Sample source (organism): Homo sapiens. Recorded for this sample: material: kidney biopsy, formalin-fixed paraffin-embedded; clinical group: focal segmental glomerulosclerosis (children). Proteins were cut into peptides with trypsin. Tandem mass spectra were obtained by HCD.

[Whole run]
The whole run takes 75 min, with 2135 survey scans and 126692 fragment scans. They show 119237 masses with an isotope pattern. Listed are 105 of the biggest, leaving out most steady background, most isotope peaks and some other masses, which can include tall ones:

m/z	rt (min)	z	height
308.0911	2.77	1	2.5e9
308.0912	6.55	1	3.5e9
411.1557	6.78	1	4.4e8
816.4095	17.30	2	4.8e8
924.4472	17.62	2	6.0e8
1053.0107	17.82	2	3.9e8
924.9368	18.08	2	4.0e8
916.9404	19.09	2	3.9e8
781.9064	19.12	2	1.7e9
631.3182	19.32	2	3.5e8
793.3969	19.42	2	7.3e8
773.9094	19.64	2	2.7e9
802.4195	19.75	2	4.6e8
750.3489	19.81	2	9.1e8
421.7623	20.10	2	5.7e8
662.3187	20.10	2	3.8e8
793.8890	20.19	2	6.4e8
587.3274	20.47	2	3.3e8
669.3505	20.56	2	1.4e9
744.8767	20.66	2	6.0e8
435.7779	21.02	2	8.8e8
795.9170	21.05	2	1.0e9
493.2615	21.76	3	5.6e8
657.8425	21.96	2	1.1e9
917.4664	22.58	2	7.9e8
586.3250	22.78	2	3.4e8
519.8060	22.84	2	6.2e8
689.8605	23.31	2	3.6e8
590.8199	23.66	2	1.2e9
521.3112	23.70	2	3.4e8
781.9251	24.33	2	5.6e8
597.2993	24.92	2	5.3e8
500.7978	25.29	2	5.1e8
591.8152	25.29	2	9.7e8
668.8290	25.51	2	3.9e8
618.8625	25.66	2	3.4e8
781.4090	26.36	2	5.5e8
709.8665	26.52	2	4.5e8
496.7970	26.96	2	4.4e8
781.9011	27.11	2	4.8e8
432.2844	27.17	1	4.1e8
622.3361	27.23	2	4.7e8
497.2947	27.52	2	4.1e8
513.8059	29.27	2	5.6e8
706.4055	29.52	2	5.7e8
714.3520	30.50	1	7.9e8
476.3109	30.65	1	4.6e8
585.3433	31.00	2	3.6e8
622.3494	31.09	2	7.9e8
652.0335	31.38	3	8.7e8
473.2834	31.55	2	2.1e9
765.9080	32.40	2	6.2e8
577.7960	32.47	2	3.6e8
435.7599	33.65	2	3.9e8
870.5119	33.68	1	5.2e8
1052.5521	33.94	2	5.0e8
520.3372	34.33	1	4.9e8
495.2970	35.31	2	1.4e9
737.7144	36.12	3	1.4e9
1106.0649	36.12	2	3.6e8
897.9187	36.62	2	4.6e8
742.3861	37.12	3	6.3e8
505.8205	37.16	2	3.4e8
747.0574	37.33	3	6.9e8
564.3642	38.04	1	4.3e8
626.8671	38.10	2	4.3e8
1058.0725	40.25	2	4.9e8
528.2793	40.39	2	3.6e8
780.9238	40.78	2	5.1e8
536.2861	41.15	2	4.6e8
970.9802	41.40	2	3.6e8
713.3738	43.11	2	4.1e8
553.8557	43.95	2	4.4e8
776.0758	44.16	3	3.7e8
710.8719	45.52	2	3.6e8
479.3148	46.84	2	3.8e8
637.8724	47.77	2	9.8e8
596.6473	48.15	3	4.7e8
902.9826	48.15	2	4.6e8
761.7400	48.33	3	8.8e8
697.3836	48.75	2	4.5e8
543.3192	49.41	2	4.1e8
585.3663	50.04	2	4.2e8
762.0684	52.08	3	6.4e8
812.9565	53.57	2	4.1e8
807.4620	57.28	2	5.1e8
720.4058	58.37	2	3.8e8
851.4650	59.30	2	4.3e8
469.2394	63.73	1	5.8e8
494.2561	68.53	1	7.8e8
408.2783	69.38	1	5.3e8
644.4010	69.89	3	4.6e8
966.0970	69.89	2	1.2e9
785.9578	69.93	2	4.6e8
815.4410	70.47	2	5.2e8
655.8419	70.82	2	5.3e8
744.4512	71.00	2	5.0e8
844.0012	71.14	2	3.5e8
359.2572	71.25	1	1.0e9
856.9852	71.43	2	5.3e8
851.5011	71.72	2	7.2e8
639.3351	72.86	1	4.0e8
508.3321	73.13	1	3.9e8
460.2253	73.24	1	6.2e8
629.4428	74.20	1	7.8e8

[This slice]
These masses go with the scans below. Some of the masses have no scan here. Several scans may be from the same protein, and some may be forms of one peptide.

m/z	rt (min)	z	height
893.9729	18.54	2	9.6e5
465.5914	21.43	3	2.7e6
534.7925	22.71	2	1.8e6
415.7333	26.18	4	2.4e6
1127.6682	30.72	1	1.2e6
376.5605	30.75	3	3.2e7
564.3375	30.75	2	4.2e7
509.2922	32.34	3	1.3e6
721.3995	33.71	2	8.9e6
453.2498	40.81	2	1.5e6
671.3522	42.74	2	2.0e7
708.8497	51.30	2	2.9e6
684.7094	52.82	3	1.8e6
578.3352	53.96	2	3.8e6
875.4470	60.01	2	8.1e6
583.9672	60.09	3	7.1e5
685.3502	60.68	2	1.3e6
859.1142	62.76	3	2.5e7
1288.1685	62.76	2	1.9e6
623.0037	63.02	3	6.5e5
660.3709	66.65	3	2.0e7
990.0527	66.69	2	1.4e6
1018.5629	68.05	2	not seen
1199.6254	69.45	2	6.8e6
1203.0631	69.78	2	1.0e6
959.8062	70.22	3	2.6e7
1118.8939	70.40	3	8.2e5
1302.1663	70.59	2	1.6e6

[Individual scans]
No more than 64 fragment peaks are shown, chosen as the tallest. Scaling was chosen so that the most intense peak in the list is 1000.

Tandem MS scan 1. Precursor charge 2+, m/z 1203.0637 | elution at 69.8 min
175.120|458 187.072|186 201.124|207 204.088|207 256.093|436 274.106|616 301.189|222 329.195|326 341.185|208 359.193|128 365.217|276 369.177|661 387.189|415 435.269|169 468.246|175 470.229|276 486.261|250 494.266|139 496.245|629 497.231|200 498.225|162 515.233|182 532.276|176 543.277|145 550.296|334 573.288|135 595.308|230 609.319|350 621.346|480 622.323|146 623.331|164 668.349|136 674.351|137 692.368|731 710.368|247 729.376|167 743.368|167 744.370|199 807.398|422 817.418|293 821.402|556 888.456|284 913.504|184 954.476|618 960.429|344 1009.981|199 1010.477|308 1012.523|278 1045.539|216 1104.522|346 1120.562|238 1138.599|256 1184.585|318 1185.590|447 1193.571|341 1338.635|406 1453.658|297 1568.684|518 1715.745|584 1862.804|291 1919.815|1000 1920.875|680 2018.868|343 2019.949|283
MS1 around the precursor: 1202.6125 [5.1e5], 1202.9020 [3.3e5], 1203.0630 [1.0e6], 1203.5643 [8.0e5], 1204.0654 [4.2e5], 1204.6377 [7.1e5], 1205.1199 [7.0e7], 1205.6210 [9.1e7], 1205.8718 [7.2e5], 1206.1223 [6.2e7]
Rank 1: DASIVGFFDDSFSEAH[+57.0215]SEFLK [very likely]
Source protein: Protein disulfide-isomerase A3 (PDIA3, P30101)
Matched peaks:
- y5+, 623.331
- y6+, 817.418
- y7+, 888.456
- y9+, 1104.522
- y11+, 1338.635
- y12+, 1453.658
- y13+, 1568.684
- y14+, 1715.745
- y15+, 1862.804
- y16+, 1919.815
- y16++, 960.429
- b2+, 187.072
- b3+, 274.106
- b4+, 387.189
- b5+, 486.261
- b6+, 543.277
- b3-H2O+, 256.093
- b4-H2O+, 369.177
- b5-H2O+, 468.246
- a4+, 359.193

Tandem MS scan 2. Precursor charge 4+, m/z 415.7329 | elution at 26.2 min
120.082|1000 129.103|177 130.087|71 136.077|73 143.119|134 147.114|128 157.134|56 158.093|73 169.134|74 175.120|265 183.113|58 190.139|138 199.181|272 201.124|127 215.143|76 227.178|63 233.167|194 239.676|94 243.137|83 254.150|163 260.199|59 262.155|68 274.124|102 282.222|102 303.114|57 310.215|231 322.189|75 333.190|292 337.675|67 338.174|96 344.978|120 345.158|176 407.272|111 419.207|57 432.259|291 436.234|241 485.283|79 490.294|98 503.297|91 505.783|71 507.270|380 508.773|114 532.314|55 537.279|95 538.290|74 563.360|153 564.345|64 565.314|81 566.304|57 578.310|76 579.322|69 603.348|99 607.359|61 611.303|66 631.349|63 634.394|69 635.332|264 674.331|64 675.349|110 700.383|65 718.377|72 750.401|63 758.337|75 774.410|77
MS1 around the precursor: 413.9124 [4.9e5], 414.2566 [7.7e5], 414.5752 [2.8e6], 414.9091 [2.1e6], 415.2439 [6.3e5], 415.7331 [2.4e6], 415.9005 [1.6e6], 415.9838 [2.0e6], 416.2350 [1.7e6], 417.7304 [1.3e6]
Rank 1: FLDAGHK[+14.0157]LNFAVASR [likely] or FLD[+14.0157]AGHKLNFAVASR [long shot]
Source protein: Protein disulfide-isomerase A3 (PDIA3, P30101), if the peptide is right
Matched peaks, assuming the first:
- y1+, 175.120
- y2+, 262.155
- y3+, 333.190
- y4+, 432.259
- y5+, 503.297
- y13++, 700.383
- b9++, 505.783
- b10++, 579.322
- y1-NH3+, 158.093
- y5-H2O+, 485.283
- a2+, 233.167
- Imm-F, 120.082

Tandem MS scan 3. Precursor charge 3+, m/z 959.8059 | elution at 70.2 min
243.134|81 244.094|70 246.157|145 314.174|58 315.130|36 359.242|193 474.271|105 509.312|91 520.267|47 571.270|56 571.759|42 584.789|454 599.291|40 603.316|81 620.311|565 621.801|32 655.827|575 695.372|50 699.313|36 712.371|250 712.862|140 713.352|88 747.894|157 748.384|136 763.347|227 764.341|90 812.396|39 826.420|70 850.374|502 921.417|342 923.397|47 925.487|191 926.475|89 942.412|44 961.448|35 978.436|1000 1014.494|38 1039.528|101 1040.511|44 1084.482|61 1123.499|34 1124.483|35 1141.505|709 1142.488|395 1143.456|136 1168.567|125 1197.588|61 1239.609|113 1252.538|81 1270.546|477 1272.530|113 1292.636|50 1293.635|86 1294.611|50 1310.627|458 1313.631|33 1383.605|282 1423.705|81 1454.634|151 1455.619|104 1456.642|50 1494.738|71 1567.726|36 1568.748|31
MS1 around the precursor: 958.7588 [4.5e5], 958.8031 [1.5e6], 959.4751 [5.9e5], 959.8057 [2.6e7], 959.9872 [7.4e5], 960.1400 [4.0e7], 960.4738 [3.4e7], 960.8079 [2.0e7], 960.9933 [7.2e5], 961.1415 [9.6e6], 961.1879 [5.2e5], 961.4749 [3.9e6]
Rank 1: ILGPGAGEMVNEAALALEYGASC[+57.0215]EDIAR [near certain]
Source protein: Dihydrolipoyl dehydrogenase, mitochondrial (DLD, P09622)
Matched peaks:
- y2+, 246.157
- y3+, 359.242
- y4+, 474.271
- y5+, 603.316
- y6+, 763.347
- y7+, 850.374
- y8+, 921.417
- y9+, 978.436
- y10+, 1141.505
- y11+, 1270.546
- y12+, 1383.605
- y13+, 1454.634
- y14+, 1567.726
- b6+, 509.312
- b8+, 695.372
- b9+, 826.420
- b10+, 925.487
- b11+, 1039.528
- b12+, 1168.567
- b13+, 1239.609
- b14+, 1310.627
- b15+, 1423.705
- b16+, 1494.738
- y10-H2O+, 1123.499
- y10-NH3+, 1124.483
- y11-H2O+, 1252.538
- b14-H2O+, 1292.636
- b14-NH3+, 1293.635
- internal-LE, 243.134
- internal-NE, 244.094
- internal-ALE, 314.174
- internal-NEA, 315.130

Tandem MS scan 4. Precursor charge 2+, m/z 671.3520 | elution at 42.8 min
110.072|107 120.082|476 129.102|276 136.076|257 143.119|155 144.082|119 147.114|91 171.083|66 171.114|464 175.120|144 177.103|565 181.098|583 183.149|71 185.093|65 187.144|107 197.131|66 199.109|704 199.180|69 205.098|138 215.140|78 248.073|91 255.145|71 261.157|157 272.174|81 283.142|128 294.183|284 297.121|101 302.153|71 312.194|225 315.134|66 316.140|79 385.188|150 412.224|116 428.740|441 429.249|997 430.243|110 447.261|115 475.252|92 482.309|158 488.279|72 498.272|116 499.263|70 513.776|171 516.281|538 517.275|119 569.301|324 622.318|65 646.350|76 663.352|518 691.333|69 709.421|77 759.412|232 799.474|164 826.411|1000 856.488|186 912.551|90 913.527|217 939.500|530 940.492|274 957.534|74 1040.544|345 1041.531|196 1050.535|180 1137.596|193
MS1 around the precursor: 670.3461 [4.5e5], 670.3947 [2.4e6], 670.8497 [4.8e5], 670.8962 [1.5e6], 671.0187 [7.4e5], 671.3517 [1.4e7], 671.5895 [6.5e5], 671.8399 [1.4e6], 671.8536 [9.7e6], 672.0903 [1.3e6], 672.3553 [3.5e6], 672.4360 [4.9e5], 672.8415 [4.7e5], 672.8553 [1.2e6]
Rank 1: GFPTIYFSPANK [near certain]
Source protein: Protein disulfide-isomerase A3 (PDIA3, P30101)
Matched peaks:
- y1+, 147.114
- y2+, 261.157
- y4+, 429.249
- y6+, 663.352
- y8+, 939.500
- y9+, 1040.544
- y10+, 1137.596
- y10++, 569.301
- b2+, 205.098
- b3+, 302.153
- b5+, 516.281
- b7+, 826.411
- y1-H2O+, 129.102
- y4-NH3+, 412.224
- b4-H2O+, 385.188
- b5-H2O+, 498.272
- a2+, 177.103
- internal-PT-CO, 171.114
- internal-PT-H2O, 181.098
- internal-SP, 185.093
- internal-TI-CO, 187.144
- internal-TI-H2O, 197.131
- internal-PT, 199.109
- internal-TI, 215.140
- internal-PAN, 283.142
- internal-PTI-H2O, 294.183
- internal-PTI, 312.194
- Imm-F, 120.082
- Imm-Y, 136.076

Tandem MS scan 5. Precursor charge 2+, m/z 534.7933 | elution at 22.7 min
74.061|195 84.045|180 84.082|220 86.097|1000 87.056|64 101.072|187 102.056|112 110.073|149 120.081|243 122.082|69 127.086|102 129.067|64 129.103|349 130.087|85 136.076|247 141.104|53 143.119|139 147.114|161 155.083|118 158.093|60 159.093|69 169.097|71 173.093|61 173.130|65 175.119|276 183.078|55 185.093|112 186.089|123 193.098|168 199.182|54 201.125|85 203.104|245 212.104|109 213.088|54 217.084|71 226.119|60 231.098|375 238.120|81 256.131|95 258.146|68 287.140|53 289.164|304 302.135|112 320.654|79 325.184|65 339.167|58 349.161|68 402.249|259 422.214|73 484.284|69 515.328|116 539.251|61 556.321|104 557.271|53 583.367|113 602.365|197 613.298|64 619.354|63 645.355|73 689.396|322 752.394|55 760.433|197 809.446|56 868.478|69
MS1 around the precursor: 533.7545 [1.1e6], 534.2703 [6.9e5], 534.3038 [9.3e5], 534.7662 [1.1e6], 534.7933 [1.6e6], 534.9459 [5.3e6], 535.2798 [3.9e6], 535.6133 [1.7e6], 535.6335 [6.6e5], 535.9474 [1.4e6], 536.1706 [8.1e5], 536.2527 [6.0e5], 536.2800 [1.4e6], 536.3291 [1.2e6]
Rank 1: [+27.9949]-TADGIVSHLK [long shot]
Source protein: Protein disulfide-isomerase A3 (PDIA3, P30101), if the peptide is right
Matched peaks:
- y1+, 147.114
- y4+, 484.284
- y5+, 583.367
- y8+, 868.478
- y1-H2O+, 129.103
- y1-NH3+, 130.087
- b2-H2O+, 183.078
- a1+, 102.056
- a2+, 173.093
- Imm-T, 74.061
- Imm-K-NH3, 84.082
- Imm-L/I, 86.097
- Imm-H, 110.073

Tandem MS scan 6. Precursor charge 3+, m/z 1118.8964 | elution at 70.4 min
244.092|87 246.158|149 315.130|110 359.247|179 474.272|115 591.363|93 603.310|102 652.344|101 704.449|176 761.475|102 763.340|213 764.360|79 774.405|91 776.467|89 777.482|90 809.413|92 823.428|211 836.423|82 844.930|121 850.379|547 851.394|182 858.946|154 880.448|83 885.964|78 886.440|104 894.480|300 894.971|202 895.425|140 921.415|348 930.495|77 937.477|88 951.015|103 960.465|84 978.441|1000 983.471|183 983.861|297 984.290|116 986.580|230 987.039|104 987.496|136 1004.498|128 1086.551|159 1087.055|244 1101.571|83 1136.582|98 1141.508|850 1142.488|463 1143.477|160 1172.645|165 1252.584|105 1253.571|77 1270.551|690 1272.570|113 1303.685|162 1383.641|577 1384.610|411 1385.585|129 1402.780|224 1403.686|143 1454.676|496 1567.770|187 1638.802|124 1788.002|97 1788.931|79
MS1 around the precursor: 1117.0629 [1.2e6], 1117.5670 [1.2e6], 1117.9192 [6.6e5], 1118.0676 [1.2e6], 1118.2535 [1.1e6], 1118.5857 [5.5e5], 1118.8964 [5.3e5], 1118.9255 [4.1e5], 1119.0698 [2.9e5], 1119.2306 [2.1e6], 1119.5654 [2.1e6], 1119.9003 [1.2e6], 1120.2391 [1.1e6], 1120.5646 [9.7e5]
Against scan 3, this peptide measures about 477.27 Da heavier. Recurring here: scan 3's y4+, y5+, y6+, y7+, y8+, y9+, y10+ and y11+. Moved by the same mass: that scan's b6+ to 986.580 (b11+ here), b8+ to 1172.645 (b13+ here), b9+ to 1303.685 (b14+ here), b10+ to 1402.780 (b15+ here).
Rank 1: VLGAHILGPGAGEMVNEAALALEYGASC[+57.0215]EDIAR [near certain]
Source protein: Dihydrolipoyl dehydrogenase, mitochondrial (DLD, P09622)
Matched peaks:
- y2+, 246.158
- y3+, 359.247
- y4+, 474.272
- y5+, 603.310
- y6+, 763.340
- y7+, 850.379
- y8+, 921.415
- y9+, 978.441
- y10+, 1141.508
- y11+, 1270.551
- y12+, 1383.641
- y13+, 1454.676
- y14+, 1567.770
- y15+, 1638.802
- b6+, 591.363
- b7+, 704.449
- b8+, 761.475
- b11+, 986.580
- b13+, 1172.645
- b14+, 1303.685
- b14++, 652.344
- b15+, 1402.780
- b17++, 823.428
- b18++, 858.946
- b19++, 894.480
- b20++, 951.015
- b19-NH3++, 885.964
- internal-NEA, 315.130

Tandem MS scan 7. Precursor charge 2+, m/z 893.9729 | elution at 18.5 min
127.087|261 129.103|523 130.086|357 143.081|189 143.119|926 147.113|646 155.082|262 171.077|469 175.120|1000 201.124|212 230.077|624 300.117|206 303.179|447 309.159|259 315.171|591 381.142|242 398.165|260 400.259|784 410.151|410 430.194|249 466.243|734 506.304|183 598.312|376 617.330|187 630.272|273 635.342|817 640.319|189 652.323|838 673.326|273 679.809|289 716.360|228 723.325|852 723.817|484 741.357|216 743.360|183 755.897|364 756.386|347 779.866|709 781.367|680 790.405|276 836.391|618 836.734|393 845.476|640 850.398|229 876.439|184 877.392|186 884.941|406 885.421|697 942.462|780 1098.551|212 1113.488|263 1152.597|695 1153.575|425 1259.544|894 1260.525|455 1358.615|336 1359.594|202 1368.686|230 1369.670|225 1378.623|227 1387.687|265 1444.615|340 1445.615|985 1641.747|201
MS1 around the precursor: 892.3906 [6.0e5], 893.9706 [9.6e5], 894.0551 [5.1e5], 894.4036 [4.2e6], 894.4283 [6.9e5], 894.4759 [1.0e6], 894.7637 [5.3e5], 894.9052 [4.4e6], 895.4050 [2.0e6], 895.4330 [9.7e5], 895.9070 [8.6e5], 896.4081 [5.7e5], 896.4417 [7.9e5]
Rank 1: YLK[+14.0157]SEPIPESNDGPVK [very likely]
Source protein: Protein disulfide-isomerase A3 (PDIA3, P30101)
Matched peaks:
- y1+, 147.113
- y4+, 400.259
- y7+, 716.360
- y9+, 942.462
- y11+, 1152.597
- y13+, 1368.686
- y14++, 755.897
- b4+, 506.304
- b5+, 635.342
- b7+, 845.476
- b12+, 1387.687
- y1-H2O+, 129.103
- y1-NH3+, 130.086
- b5-H2O+, 617.330
- b12-H2O+, 1369.670

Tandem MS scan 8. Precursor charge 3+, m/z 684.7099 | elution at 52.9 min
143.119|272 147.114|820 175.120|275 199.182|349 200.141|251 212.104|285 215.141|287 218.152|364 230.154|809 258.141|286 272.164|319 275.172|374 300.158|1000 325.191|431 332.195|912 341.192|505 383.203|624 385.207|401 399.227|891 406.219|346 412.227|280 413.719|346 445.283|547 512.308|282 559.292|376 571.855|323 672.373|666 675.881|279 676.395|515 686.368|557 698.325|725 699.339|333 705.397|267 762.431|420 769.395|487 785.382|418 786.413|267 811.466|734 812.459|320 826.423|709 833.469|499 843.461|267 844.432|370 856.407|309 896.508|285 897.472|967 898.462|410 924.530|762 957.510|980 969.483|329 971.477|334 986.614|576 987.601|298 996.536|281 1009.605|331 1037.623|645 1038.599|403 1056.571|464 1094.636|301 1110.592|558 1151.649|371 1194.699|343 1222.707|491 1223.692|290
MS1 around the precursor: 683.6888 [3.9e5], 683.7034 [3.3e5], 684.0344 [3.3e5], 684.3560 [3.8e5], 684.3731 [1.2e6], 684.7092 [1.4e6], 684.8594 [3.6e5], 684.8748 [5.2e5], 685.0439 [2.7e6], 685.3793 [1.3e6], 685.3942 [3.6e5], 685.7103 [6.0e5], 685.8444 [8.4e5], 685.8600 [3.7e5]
Rank 1: IPNIYAIGDVVAGPM[+15.9949]LAH[+57.0215]K [likely] or IPNIYAIGDVVAGP[+15.9949]MLAH[+57.0215]K [long shot]
Source protein: Dihydrolipoyl dehydrogenase, mitochondrial (DLD, P09622)
Matched peaks, assuming the first:
- y1+, 147.114
- y2+, 341.192
- y3+, 412.227
- y6+, 769.395
- y6++, 385.207
- y7+, 826.423
- y7++, 413.719
- y8+, 897.472
- y9+, 996.536
- b3+, 325.191
- b6+, 672.373
- b9+, 957.510
- b10+, 1056.571
- y7-CH4SO+, 762.431
- y8-CH4SO+, 833.469
- internal-PNIYA, 559.292

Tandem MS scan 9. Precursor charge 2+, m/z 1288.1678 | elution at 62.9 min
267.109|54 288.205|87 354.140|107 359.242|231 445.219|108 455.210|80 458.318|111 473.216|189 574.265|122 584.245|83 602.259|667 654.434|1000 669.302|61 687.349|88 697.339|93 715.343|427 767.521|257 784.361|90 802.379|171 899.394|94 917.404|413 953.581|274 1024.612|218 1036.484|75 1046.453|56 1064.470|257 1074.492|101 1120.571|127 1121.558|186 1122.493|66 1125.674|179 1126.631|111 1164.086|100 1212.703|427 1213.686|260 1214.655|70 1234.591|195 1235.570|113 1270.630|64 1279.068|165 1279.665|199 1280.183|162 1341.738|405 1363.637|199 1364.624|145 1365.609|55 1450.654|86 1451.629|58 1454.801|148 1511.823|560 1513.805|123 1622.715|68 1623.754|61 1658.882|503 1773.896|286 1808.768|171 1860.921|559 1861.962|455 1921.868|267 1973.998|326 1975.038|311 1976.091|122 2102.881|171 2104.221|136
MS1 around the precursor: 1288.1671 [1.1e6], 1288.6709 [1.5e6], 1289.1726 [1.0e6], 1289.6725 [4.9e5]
Rank 1: TFSHELSDFGLESTAGEIPVVAIR [near certain]
Source protein: Protein disulfide-isomerase A3 (PDIA3, P30101)
Matched peaks:
- y2+, 288.205
- y3+, 359.242
- y4+, 458.318
- y6+, 654.434
- y7+, 767.521
- y9+, 953.581
- y10+, 1024.612
- y11+, 1125.674
- y12+, 1212.703
- y13+, 1341.738
- y14+, 1454.801
- y15+, 1511.823
- y16+, 1658.882
- y21++, 1120.571
- y22++, 1164.086
- b4+, 473.216
- b5+, 602.259
- b6+, 715.343
- b7+, 802.379
- b8+, 917.404
- b9+, 1064.470
- b11+, 1234.591
- b12+, 1363.637
- b13+, 1450.654
- b15+, 1622.715
- b17+, 1808.768
- b18+, 1921.868
- b4-H2O+, 455.210
- b5-H2O+, 584.245
- b6-H2O+, 697.339
- b7-H2O+, 784.361
- b8-H2O+, 899.394
- b9-H2O+, 1046.453
- a4+, 445.219
- a5+, 574.265
- a6+, 687.349
- a9+, 1036.484
- parent-NH3++, 1279.665
- internal-HE, 267.109
- internal-SHE, 354.140

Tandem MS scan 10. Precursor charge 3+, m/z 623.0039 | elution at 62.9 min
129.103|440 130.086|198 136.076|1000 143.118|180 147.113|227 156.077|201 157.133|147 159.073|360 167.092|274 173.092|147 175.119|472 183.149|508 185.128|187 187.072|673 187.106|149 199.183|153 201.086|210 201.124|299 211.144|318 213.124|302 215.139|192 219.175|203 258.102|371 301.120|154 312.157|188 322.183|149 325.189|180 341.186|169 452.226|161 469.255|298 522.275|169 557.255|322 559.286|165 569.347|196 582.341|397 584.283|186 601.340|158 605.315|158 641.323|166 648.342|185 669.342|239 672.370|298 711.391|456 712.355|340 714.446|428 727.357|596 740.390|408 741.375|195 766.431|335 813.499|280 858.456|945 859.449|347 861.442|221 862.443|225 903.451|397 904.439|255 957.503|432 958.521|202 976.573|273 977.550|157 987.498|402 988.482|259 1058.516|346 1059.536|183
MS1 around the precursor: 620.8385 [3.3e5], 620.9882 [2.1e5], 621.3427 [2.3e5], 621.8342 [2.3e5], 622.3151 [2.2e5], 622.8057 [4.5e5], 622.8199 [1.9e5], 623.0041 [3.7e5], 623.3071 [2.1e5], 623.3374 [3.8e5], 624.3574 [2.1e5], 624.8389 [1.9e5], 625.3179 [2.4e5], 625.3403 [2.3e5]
Rank 1: IPNIYAIGDVVAGPM[+15.9949]LAH [toss-up] or IPNIYAIGDVVAGP[+15.9949]MLAH [long shot]
Source protein: Dihydrolipoyl dehydrogenase, mitochondrial (DLD, P09622), if the peptide is right
Matched peaks, assuming the first:
- y1+, 156.077
- y5+, 584.283
- y7+, 712.355
- b2+, 211.144
- b3+, 325.189
- b5+, 601.340
- b6+, 672.370
- b9+, 957.503
- a2+, 183.149
- Imm-Y, 136.076

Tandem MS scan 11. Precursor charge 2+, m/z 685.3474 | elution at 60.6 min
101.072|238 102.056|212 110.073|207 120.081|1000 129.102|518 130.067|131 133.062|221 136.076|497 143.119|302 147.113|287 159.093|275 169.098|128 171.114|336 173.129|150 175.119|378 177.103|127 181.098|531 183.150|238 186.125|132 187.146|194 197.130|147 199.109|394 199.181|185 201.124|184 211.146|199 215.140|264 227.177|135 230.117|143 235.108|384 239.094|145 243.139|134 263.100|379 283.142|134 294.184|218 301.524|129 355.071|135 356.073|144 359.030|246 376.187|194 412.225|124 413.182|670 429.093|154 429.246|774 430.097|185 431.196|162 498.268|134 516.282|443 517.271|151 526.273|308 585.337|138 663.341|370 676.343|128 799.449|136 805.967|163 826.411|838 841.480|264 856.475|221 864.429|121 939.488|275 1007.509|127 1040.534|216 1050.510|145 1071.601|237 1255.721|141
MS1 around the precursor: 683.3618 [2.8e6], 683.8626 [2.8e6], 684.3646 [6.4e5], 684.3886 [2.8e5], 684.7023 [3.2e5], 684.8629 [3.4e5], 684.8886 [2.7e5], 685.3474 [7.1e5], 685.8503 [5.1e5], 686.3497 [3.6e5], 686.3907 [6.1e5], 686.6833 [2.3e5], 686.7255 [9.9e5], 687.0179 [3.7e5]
Relative to scan 4, the neutral mass is about 27.99 Da heavier. Shared peaks include scan 4's y1+, y4+, y6+, y8+ and y9+.
Rank 1: [+27.9949]-GFPTIYFSPANK [very likely]
Source protein: Protein disulfide-isomerase A3 (PDIA3, P30101)
Matched peaks:
- y1+, 147.113
- y4+, 429.246
- y5+, 516.282
- y6+, 663.341
- y7+, 826.411
- y8+, 939.488
- y9+, 1040.534
- b4+, 431.196
- y1-H2O+, 129.102
- y4-NH3+, 412.225
- y5-H2O+, 498.268
- b4-H2O+, 413.182
- b5-H2O+, 526.273
- parent-H2O++, 676.343
- internal-PAN, 283.142
- Imm-F, 120.081
- Imm-Y, 136.076

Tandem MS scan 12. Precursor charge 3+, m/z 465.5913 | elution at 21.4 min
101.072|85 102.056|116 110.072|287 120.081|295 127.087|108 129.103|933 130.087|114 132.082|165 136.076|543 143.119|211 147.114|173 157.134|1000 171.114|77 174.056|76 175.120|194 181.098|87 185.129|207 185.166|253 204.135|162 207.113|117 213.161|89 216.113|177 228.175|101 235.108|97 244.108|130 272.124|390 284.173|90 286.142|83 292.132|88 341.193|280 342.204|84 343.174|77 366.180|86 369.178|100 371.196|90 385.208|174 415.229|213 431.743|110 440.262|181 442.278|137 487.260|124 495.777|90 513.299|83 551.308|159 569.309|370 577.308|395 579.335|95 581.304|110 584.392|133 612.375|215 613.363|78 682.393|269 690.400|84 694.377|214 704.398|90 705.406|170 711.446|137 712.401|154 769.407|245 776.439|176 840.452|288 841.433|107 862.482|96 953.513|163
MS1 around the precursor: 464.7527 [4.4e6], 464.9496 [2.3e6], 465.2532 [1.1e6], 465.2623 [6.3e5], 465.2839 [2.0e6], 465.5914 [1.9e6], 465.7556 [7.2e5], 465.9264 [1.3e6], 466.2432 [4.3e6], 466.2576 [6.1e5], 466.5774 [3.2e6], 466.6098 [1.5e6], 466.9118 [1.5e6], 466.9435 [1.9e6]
Rank 1: AIGDVVAGPM[+15.9949]LAHK [likely] or AIGDVVAGP[+15.9949]MLAHK [long shot]
Source protein: Dihydrolipoyl dehydrogenase, mitochondrial (DLD, P09622), if the peptide is right
Matched peaks, assuming the first:
- y1+, 147.114
- y2+, 284.173
- y7+, 769.407
- y7++, 385.208
- y8+, 840.452
- y11++, 577.308
- b2+, 185.129
- y1-H2O+, 129.103
- y1-NH3+, 130.087
- y7-CH4SO+, 705.406
- a2+, 157.134
- internal-GDV, 272.124
- internal-IGD, 286.142
- internal-GDVV, 371.196
- Imm-H, 110.072

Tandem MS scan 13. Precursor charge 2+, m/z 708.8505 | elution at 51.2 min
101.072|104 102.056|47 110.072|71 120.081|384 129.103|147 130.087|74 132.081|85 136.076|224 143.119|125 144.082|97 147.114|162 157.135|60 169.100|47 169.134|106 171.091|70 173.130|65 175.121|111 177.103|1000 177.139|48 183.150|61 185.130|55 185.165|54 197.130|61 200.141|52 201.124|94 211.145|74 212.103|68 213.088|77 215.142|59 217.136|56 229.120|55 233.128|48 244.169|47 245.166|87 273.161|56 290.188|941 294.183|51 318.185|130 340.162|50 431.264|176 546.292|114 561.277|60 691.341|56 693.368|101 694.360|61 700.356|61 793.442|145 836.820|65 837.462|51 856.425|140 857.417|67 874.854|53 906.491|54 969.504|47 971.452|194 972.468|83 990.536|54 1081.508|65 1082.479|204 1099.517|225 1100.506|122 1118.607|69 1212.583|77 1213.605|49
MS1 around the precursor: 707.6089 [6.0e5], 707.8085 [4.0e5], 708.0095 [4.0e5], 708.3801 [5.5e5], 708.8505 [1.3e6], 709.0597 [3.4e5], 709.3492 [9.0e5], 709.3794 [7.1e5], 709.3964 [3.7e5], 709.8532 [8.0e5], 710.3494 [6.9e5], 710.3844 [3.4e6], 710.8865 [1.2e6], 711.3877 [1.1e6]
Rank 1: [+57.0215]-FLQDYFDGNLK [likely]
Source protein: Protein disulfide-isomerase A3 (PDIA3, P30101), if the peptide is right
Matched peaks:
- y1+, 147.114
- y4+, 431.264
- y5+, 546.292
- y6+, 693.368
- y7+, 856.425
- y8+, 971.452
- y9+, 1099.517
- y10+, 1212.583
- b2+, 318.185
- b4+, 561.277
- y1-H2O+, 129.103
- y1-NH3+, 130.087
- y9-H2O+, 1081.508
- y9-NH3+, 1082.479
- a1+, 177.103
- a2+, 290.188
- Imm-Q, 101.072
- Imm-F, 120.081
- Imm-Y, 136.076

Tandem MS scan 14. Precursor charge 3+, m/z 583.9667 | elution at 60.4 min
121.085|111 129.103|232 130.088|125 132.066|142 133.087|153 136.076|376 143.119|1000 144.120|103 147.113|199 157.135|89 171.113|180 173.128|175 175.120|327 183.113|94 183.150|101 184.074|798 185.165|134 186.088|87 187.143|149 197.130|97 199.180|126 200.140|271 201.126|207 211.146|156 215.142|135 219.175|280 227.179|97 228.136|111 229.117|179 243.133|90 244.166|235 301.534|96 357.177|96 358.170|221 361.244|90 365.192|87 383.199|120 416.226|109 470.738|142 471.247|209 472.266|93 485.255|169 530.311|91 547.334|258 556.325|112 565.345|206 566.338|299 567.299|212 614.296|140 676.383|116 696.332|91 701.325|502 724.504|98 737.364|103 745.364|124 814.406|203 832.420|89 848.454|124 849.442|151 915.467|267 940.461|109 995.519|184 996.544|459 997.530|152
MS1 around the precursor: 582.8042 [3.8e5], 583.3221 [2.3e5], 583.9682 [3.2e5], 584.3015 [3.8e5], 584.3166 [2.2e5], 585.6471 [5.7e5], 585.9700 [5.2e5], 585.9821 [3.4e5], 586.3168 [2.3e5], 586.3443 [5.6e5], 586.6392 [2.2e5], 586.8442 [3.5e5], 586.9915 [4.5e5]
Rank 1: EASIYTGITLSEYFR [very likely]
Source protein: V-type proton ATPase catalytic subunit A (ATP6V1A, P38606)
Matched peaks:
- y1+, 175.120
- y3+, 485.255
- y3++, 243.133
- y4+, 614.296
- y5+, 701.325
- y6+, 814.406
- y7+, 915.467
- b4-H2O+, 383.199
- Imm-Y, 136.076

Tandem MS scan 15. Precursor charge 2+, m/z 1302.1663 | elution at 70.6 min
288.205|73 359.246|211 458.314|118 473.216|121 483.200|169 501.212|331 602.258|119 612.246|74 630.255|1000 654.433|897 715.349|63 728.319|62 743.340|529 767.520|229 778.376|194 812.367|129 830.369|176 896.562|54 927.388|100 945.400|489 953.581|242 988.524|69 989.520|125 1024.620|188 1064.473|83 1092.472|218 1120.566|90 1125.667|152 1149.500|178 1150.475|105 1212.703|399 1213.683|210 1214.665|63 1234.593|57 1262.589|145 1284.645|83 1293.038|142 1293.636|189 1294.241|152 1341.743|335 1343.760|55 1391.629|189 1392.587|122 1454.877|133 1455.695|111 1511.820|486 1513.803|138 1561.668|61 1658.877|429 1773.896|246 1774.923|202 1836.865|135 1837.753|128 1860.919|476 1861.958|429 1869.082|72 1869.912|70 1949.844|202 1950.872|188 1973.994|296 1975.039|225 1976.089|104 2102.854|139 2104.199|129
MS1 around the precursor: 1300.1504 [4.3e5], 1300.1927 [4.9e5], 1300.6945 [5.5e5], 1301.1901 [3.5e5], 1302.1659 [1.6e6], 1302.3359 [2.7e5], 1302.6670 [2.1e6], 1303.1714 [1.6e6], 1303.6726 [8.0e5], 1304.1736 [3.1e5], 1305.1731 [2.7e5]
Relative to scan 9, this peptide measures about 28.00 Da heavier. The peaks in common include scan 9's y4+, y6+, y7+, y9+, y10+, y11+, y12+ and y13+. Shifted by that mass: scan 9's b4+ to 501.212, b5+ to 630.255, b6+ to 743.340, b7+ to 830.369, b8+ to 945.400.
Rank 1: [+27.9949]-TFSHELSDFGLESTAGEIPVVAIR [likely]
Source protein: Protein disulfide-isomerase A3 (PDIA3, P30101), if the peptide is right
Matched peaks:
- y2+, 288.205
- y3+, 359.246
- y4+, 458.314
- y6+, 654.433
- y7+, 767.520
- y8+, 896.562
- y9+, 953.581
- y10+, 1024.620
- y11+, 1125.667
- y12+, 1212.703
- y13+, 1341.743
- b4+, 501.212
- b5+, 630.255
- b6+, 743.340
- b7+, 830.369
- b8+, 945.400
- b9+, 1092.472
- b10+, 1149.500
- b11+, 1262.589
- b12+, 1391.629
- b4-H2O+, 483.200
- b5-H2O+, 612.246
- b7-H2O+, 812.367
- b8-H2O+, 927.388
- b14-H2O+, 1561.668
- a4+, 473.216
- a5+, 602.258
- a6+, 715.349
- a9+, 1064.473
- parent-NH3++, 1293.636

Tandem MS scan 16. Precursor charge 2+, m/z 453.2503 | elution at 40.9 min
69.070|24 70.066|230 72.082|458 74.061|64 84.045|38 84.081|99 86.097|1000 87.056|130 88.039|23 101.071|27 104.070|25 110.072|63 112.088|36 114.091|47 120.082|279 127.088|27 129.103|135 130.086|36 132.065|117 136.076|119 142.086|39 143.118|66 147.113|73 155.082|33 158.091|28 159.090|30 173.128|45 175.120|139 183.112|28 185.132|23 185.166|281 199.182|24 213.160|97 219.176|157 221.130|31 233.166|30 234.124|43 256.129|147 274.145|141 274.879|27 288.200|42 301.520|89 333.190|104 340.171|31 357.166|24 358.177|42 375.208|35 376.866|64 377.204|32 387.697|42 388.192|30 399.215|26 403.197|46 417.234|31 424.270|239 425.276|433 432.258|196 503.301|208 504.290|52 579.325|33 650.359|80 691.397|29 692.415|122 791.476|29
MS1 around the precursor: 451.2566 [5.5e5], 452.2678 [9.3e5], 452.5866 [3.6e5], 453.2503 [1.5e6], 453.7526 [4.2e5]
Rank 1: [+27.9949]-LNFAVASR [very likely]
Source protein: Protein disulfide-isomerase A3 (PDIA3, P30101)
Matched peaks:
- y1+, 175.120
- y3+, 333.190
- y4+, 432.258
- y5+, 503.301
- y6+, 650.359
- b1+, 142.086
- b2+, 256.129
- b3+, 403.197
- y1-NH3+, 158.091
- a1+, 114.091
- a3+, 375.208
- Imm-V, 72.082
- Imm-L/I, 86.097
- Imm-N, 87.056
- Imm-R-NH3, 112.088
- Imm-F, 120.082

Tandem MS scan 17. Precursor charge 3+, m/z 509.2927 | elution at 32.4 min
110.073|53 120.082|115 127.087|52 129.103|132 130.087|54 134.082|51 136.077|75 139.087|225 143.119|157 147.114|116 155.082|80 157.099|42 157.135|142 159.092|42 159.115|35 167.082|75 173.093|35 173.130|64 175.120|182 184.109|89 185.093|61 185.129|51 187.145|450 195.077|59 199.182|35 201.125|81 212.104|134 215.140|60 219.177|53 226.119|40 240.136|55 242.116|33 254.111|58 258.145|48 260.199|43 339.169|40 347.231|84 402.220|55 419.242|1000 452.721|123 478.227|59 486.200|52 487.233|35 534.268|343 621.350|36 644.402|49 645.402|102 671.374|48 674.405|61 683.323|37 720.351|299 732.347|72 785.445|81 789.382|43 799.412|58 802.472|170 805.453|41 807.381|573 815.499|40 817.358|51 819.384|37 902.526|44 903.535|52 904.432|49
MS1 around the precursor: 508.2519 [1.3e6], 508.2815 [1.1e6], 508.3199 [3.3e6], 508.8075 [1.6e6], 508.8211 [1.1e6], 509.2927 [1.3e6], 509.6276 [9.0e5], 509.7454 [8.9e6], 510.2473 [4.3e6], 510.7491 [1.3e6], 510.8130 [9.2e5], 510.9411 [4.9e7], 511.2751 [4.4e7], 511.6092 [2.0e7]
Rank 1: no reliable match

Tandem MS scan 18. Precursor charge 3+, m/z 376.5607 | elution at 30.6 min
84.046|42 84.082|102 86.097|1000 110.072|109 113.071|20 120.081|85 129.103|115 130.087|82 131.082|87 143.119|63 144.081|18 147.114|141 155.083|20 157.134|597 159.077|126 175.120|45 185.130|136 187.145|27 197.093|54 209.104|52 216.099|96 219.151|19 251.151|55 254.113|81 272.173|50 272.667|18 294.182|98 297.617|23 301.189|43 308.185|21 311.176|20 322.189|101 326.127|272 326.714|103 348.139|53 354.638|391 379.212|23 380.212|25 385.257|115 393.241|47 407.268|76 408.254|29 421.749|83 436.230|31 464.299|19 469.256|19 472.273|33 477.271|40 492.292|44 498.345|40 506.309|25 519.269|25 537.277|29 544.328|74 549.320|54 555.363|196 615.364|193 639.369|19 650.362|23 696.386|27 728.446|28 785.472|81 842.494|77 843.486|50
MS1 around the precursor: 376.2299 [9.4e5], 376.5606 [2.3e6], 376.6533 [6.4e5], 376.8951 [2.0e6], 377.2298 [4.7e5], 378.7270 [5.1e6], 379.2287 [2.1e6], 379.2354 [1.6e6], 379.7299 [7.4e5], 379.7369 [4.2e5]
Rank 1: ALTGGIAHLFK [near certain]
Source protein: Dihydrolipoyl dehydrogenase, mitochondrial (DLD, P09622)
Matched peaks:
- y1+, 147.114
- y2+, 294.182
- y3+, 407.268
- y4+, 544.328
- y4++, 272.667
- y5+, 615.364
- y5++, 308.185
- y6+, 728.446
- y7+, 785.472
- y7++, 393.241
- y8+, 842.494
- y8++, 421.749
- y9++, 472.273
- b2+, 185.130
- y1-H2O+, 129.103
- y1-NH3+, 130.087
- a2+, 157.134
- internal-TG-CO, 131.082
- internal-TG, 159.077
- internal-AH, 209.104
- internal-TGG, 216.099
- internal-HL, 251.151
- internal-IAH, 322.189
- internal-GIAH, 379.212
- internal-AHLF, 469.256
- Imm-K-NH3, 84.082
- Imm-L/I, 86.097
- Imm-H, 110.072
- Imm-F, 120.081

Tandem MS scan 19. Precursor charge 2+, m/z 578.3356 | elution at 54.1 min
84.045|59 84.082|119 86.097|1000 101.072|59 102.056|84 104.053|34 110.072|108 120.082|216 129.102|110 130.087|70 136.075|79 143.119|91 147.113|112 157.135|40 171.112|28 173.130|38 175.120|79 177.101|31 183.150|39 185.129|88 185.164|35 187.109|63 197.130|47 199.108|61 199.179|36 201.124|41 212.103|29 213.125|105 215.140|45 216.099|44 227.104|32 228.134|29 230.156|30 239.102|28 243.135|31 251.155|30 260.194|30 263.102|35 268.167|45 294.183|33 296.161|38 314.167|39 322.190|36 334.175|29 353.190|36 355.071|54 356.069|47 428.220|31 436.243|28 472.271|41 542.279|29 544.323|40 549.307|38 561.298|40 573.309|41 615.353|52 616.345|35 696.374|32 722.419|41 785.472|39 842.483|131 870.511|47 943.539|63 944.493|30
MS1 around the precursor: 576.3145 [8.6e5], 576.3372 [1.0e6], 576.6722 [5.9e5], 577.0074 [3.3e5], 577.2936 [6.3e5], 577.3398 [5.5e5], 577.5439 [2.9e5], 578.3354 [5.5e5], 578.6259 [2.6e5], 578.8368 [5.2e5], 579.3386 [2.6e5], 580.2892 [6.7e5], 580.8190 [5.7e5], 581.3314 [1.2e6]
Relative to scan 18, this peptide measures about 28.00 Da heavier. The peaks in common include that scan's y1+, y2+, y4+, y5+, y7+, y8+ and y9++. Moved by the same mass: scan 18's b2+ to 213.125.
Rank 1: [+27.9949]-ALTGGIAHLFK [very likely]
Source protein: Dihydrolipoyl dehydrogenase, mitochondrial (DLD, P09622)
Matched peaks:
- y1+, 147.113
- y2+, 294.183
- y4+, 544.323
- y5+, 615.353
- y7+, 785.472
- y8+, 842.483
- y9+, 943.539
- y9++, 472.271
- b2+, 213.125
- b3+, 314.167
- b5+, 428.220
- y1-H2O+, 129.102
- y1-NH3+, 130.087
- b3-H2O+, 296.161
- a2+, 185.129
- internal-GI-CO, 143.119
- internal-GI, 171.112
- internal-LT-H2O, 197.130
- internal-LT, 215.140
- internal-TGG, 216.099
- internal-GGI, 228.134
- internal-IAH, 322.190
- Imm-K-NH3, 84.082
- Imm-L/I, 86.097
- Imm-H, 110.072
- Imm-F, 120.082

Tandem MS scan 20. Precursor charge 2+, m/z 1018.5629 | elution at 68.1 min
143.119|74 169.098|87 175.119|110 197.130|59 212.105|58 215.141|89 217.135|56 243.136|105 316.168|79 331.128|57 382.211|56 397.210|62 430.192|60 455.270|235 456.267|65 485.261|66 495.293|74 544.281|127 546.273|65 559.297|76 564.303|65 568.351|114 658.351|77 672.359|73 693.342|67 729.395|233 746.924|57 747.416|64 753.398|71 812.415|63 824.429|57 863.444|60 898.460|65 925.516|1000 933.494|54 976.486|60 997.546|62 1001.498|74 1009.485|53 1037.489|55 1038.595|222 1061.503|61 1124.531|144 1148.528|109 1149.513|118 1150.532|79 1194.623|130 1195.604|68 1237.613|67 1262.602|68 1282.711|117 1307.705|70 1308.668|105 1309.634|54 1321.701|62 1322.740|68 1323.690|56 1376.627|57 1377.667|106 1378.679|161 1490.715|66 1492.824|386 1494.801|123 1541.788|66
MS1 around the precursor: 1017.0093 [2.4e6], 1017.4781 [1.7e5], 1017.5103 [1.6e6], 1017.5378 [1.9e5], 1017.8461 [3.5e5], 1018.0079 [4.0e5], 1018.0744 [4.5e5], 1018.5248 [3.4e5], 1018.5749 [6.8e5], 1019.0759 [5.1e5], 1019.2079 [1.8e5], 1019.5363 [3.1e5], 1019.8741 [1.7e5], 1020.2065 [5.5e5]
Rank 1: [+57.0215]-IPNIYAIGDVVAGPMLAHK [toss-up]
Source protein: Dihydrolipoyl dehydrogenase, mitochondrial (DLD, P09622), if the peptide is right
Matched peaks:
- y7+, 753.398
- y8+, 824.429
- y12+, 1194.623
- y13+, 1307.705
- y15+, 1541.788
- y18++, 933.494
- b3+, 382.211
- b4+, 495.293
- b5+, 658.351
- b6+, 729.395
- b11-NH3+, 1195.604
- b13-NH3+, 1323.690
- a1+, 143.119

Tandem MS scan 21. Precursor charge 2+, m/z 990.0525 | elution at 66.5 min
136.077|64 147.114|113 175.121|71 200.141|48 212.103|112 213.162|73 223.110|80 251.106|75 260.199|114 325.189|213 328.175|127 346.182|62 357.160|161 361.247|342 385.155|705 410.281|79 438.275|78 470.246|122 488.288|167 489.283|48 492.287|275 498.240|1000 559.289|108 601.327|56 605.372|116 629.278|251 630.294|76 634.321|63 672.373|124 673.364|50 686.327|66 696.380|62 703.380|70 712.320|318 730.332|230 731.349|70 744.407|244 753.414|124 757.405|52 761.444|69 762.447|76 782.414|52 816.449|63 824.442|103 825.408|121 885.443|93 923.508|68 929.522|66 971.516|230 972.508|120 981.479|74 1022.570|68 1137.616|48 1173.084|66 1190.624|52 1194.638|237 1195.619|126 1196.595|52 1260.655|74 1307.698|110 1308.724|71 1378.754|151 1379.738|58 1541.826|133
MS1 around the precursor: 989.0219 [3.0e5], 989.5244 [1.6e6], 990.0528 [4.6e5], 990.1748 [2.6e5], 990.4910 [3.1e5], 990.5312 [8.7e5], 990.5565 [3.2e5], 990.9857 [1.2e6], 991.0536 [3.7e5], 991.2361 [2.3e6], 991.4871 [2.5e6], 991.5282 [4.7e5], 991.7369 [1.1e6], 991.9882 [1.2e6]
Rank 1: IPNIYAIGDVVAGPMLAHK [near certain]
Source protein: Dihydrolipoyl dehydrogenase, mitochondrial (DLD, P09622)
Matched peaks:
- y1+, 147.114
- y6+, 696.380
- y7+, 753.414
- y8+, 824.442
- y9+, 923.508
- y10+, 1022.570
- y11+, 1137.616
- y12+, 1194.638
- y13+, 1307.698
- y14+, 1378.754
- y15+, 1541.826
- b3+, 325.189
- b4+, 438.275
- b5+, 601.327
- b6+, 672.373
- internal-AGPM, 357.160
- internal-PNIYA, 559.289
- Imm-Y, 136.077

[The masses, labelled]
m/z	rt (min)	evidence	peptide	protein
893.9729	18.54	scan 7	YLK[+14.0157]SEPIPESNDGPVK	PDIA3
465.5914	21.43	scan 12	AIGDVVAGPM[+15.9949]LAHK (uncertain)	DLD, if the peptide is right
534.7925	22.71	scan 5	[+27.9949]-TADGIVSHLK (only a guess)	PDIA3, if the peptide is right
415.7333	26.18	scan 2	FLDAGHK[+14.0157]LNFAVASR (uncertain)	PDIA3, if the peptide is right
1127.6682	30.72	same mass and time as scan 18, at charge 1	ALTGGIAHLFK	DLD
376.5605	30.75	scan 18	ALTGGIAHLFK	DLD
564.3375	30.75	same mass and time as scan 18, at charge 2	ALTGGIAHLFK	DLD
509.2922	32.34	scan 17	unlabelled	-
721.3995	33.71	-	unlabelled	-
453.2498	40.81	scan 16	[+27.9949]-LNFAVASR	PDIA3
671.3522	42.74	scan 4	GFPTIYFSPANK	PDIA3
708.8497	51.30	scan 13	[+57.0215]-FLQDYFDGNLK (uncertain)	PDIA3, if the peptide is right
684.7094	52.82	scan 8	IPNIYAIGDVVAGPM[+15.9949]LAH[+57.0215]K (site uncertain)	DLD
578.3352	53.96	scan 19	[+27.9949]-ALTGGIAHLFK	DLD
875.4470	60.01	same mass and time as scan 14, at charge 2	EASIYTGITLSEYFR	ATP6V1A
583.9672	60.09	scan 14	EASIYTGITLSEYFR	ATP6V1A
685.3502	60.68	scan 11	[+27.9949]-GFPTIYFSPANK	PDIA3
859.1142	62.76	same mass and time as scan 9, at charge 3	TFSHELSDFGLESTAGEIPVVAIR	PDIA3
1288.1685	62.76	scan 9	TFSHELSDFGLESTAGEIPVVAIR	PDIA3
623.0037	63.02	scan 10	IPNIYAIGDVVAGPM[+15.9949]LAH (uncertain)	DLD, if the peptide is right
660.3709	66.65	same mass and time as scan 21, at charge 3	IPNIYAIGDVVAGPMLAHK	DLD
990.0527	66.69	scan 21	IPNIYAIGDVVAGPMLAHK	DLD
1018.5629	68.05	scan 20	[+57.0215]-IPNIYAIGDVVAGPMLAHK (only a guess)	DLD, if the peptide is right
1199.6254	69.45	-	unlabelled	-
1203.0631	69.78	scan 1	DASIVGFFDDSFSEAH[+57.0215]SEFLK	PDIA3
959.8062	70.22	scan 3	ILGPGAGEMVNEAALALEYGASC[+57.0215]EDIAR	DLD
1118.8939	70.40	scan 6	VLGAHILGPGAGEMVNEAALALEYGASC[+57.0215]EDIAR	DLD
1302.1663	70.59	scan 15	[+27.9949]-TFSHELSDFGLESTAGEIPVVAIR (uncertain)	PDIA3, if the peptide is right

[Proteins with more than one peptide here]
- Scans 1, 4, 7, 9, 11 and 16: 5 peptides of Protein disulfide-isomerase A3 (PDIA3, P30101). These scans cover residues 153-173, 297-304, 306-329, 364-379 and 449-460 of its 505 residues. Scans 2, 5, 13 and 15 may belong here too.
- Scans 3, 6, 8, 18, 19 and 21: 4 peptides of Dihydrolipoyl dehydrogenase, mitochondrial (DLD, P09622). These scans cover residues 133-143, 347-365 and 450-482 of its 509 residues. Scans 10, 12 and 20 may belong here too.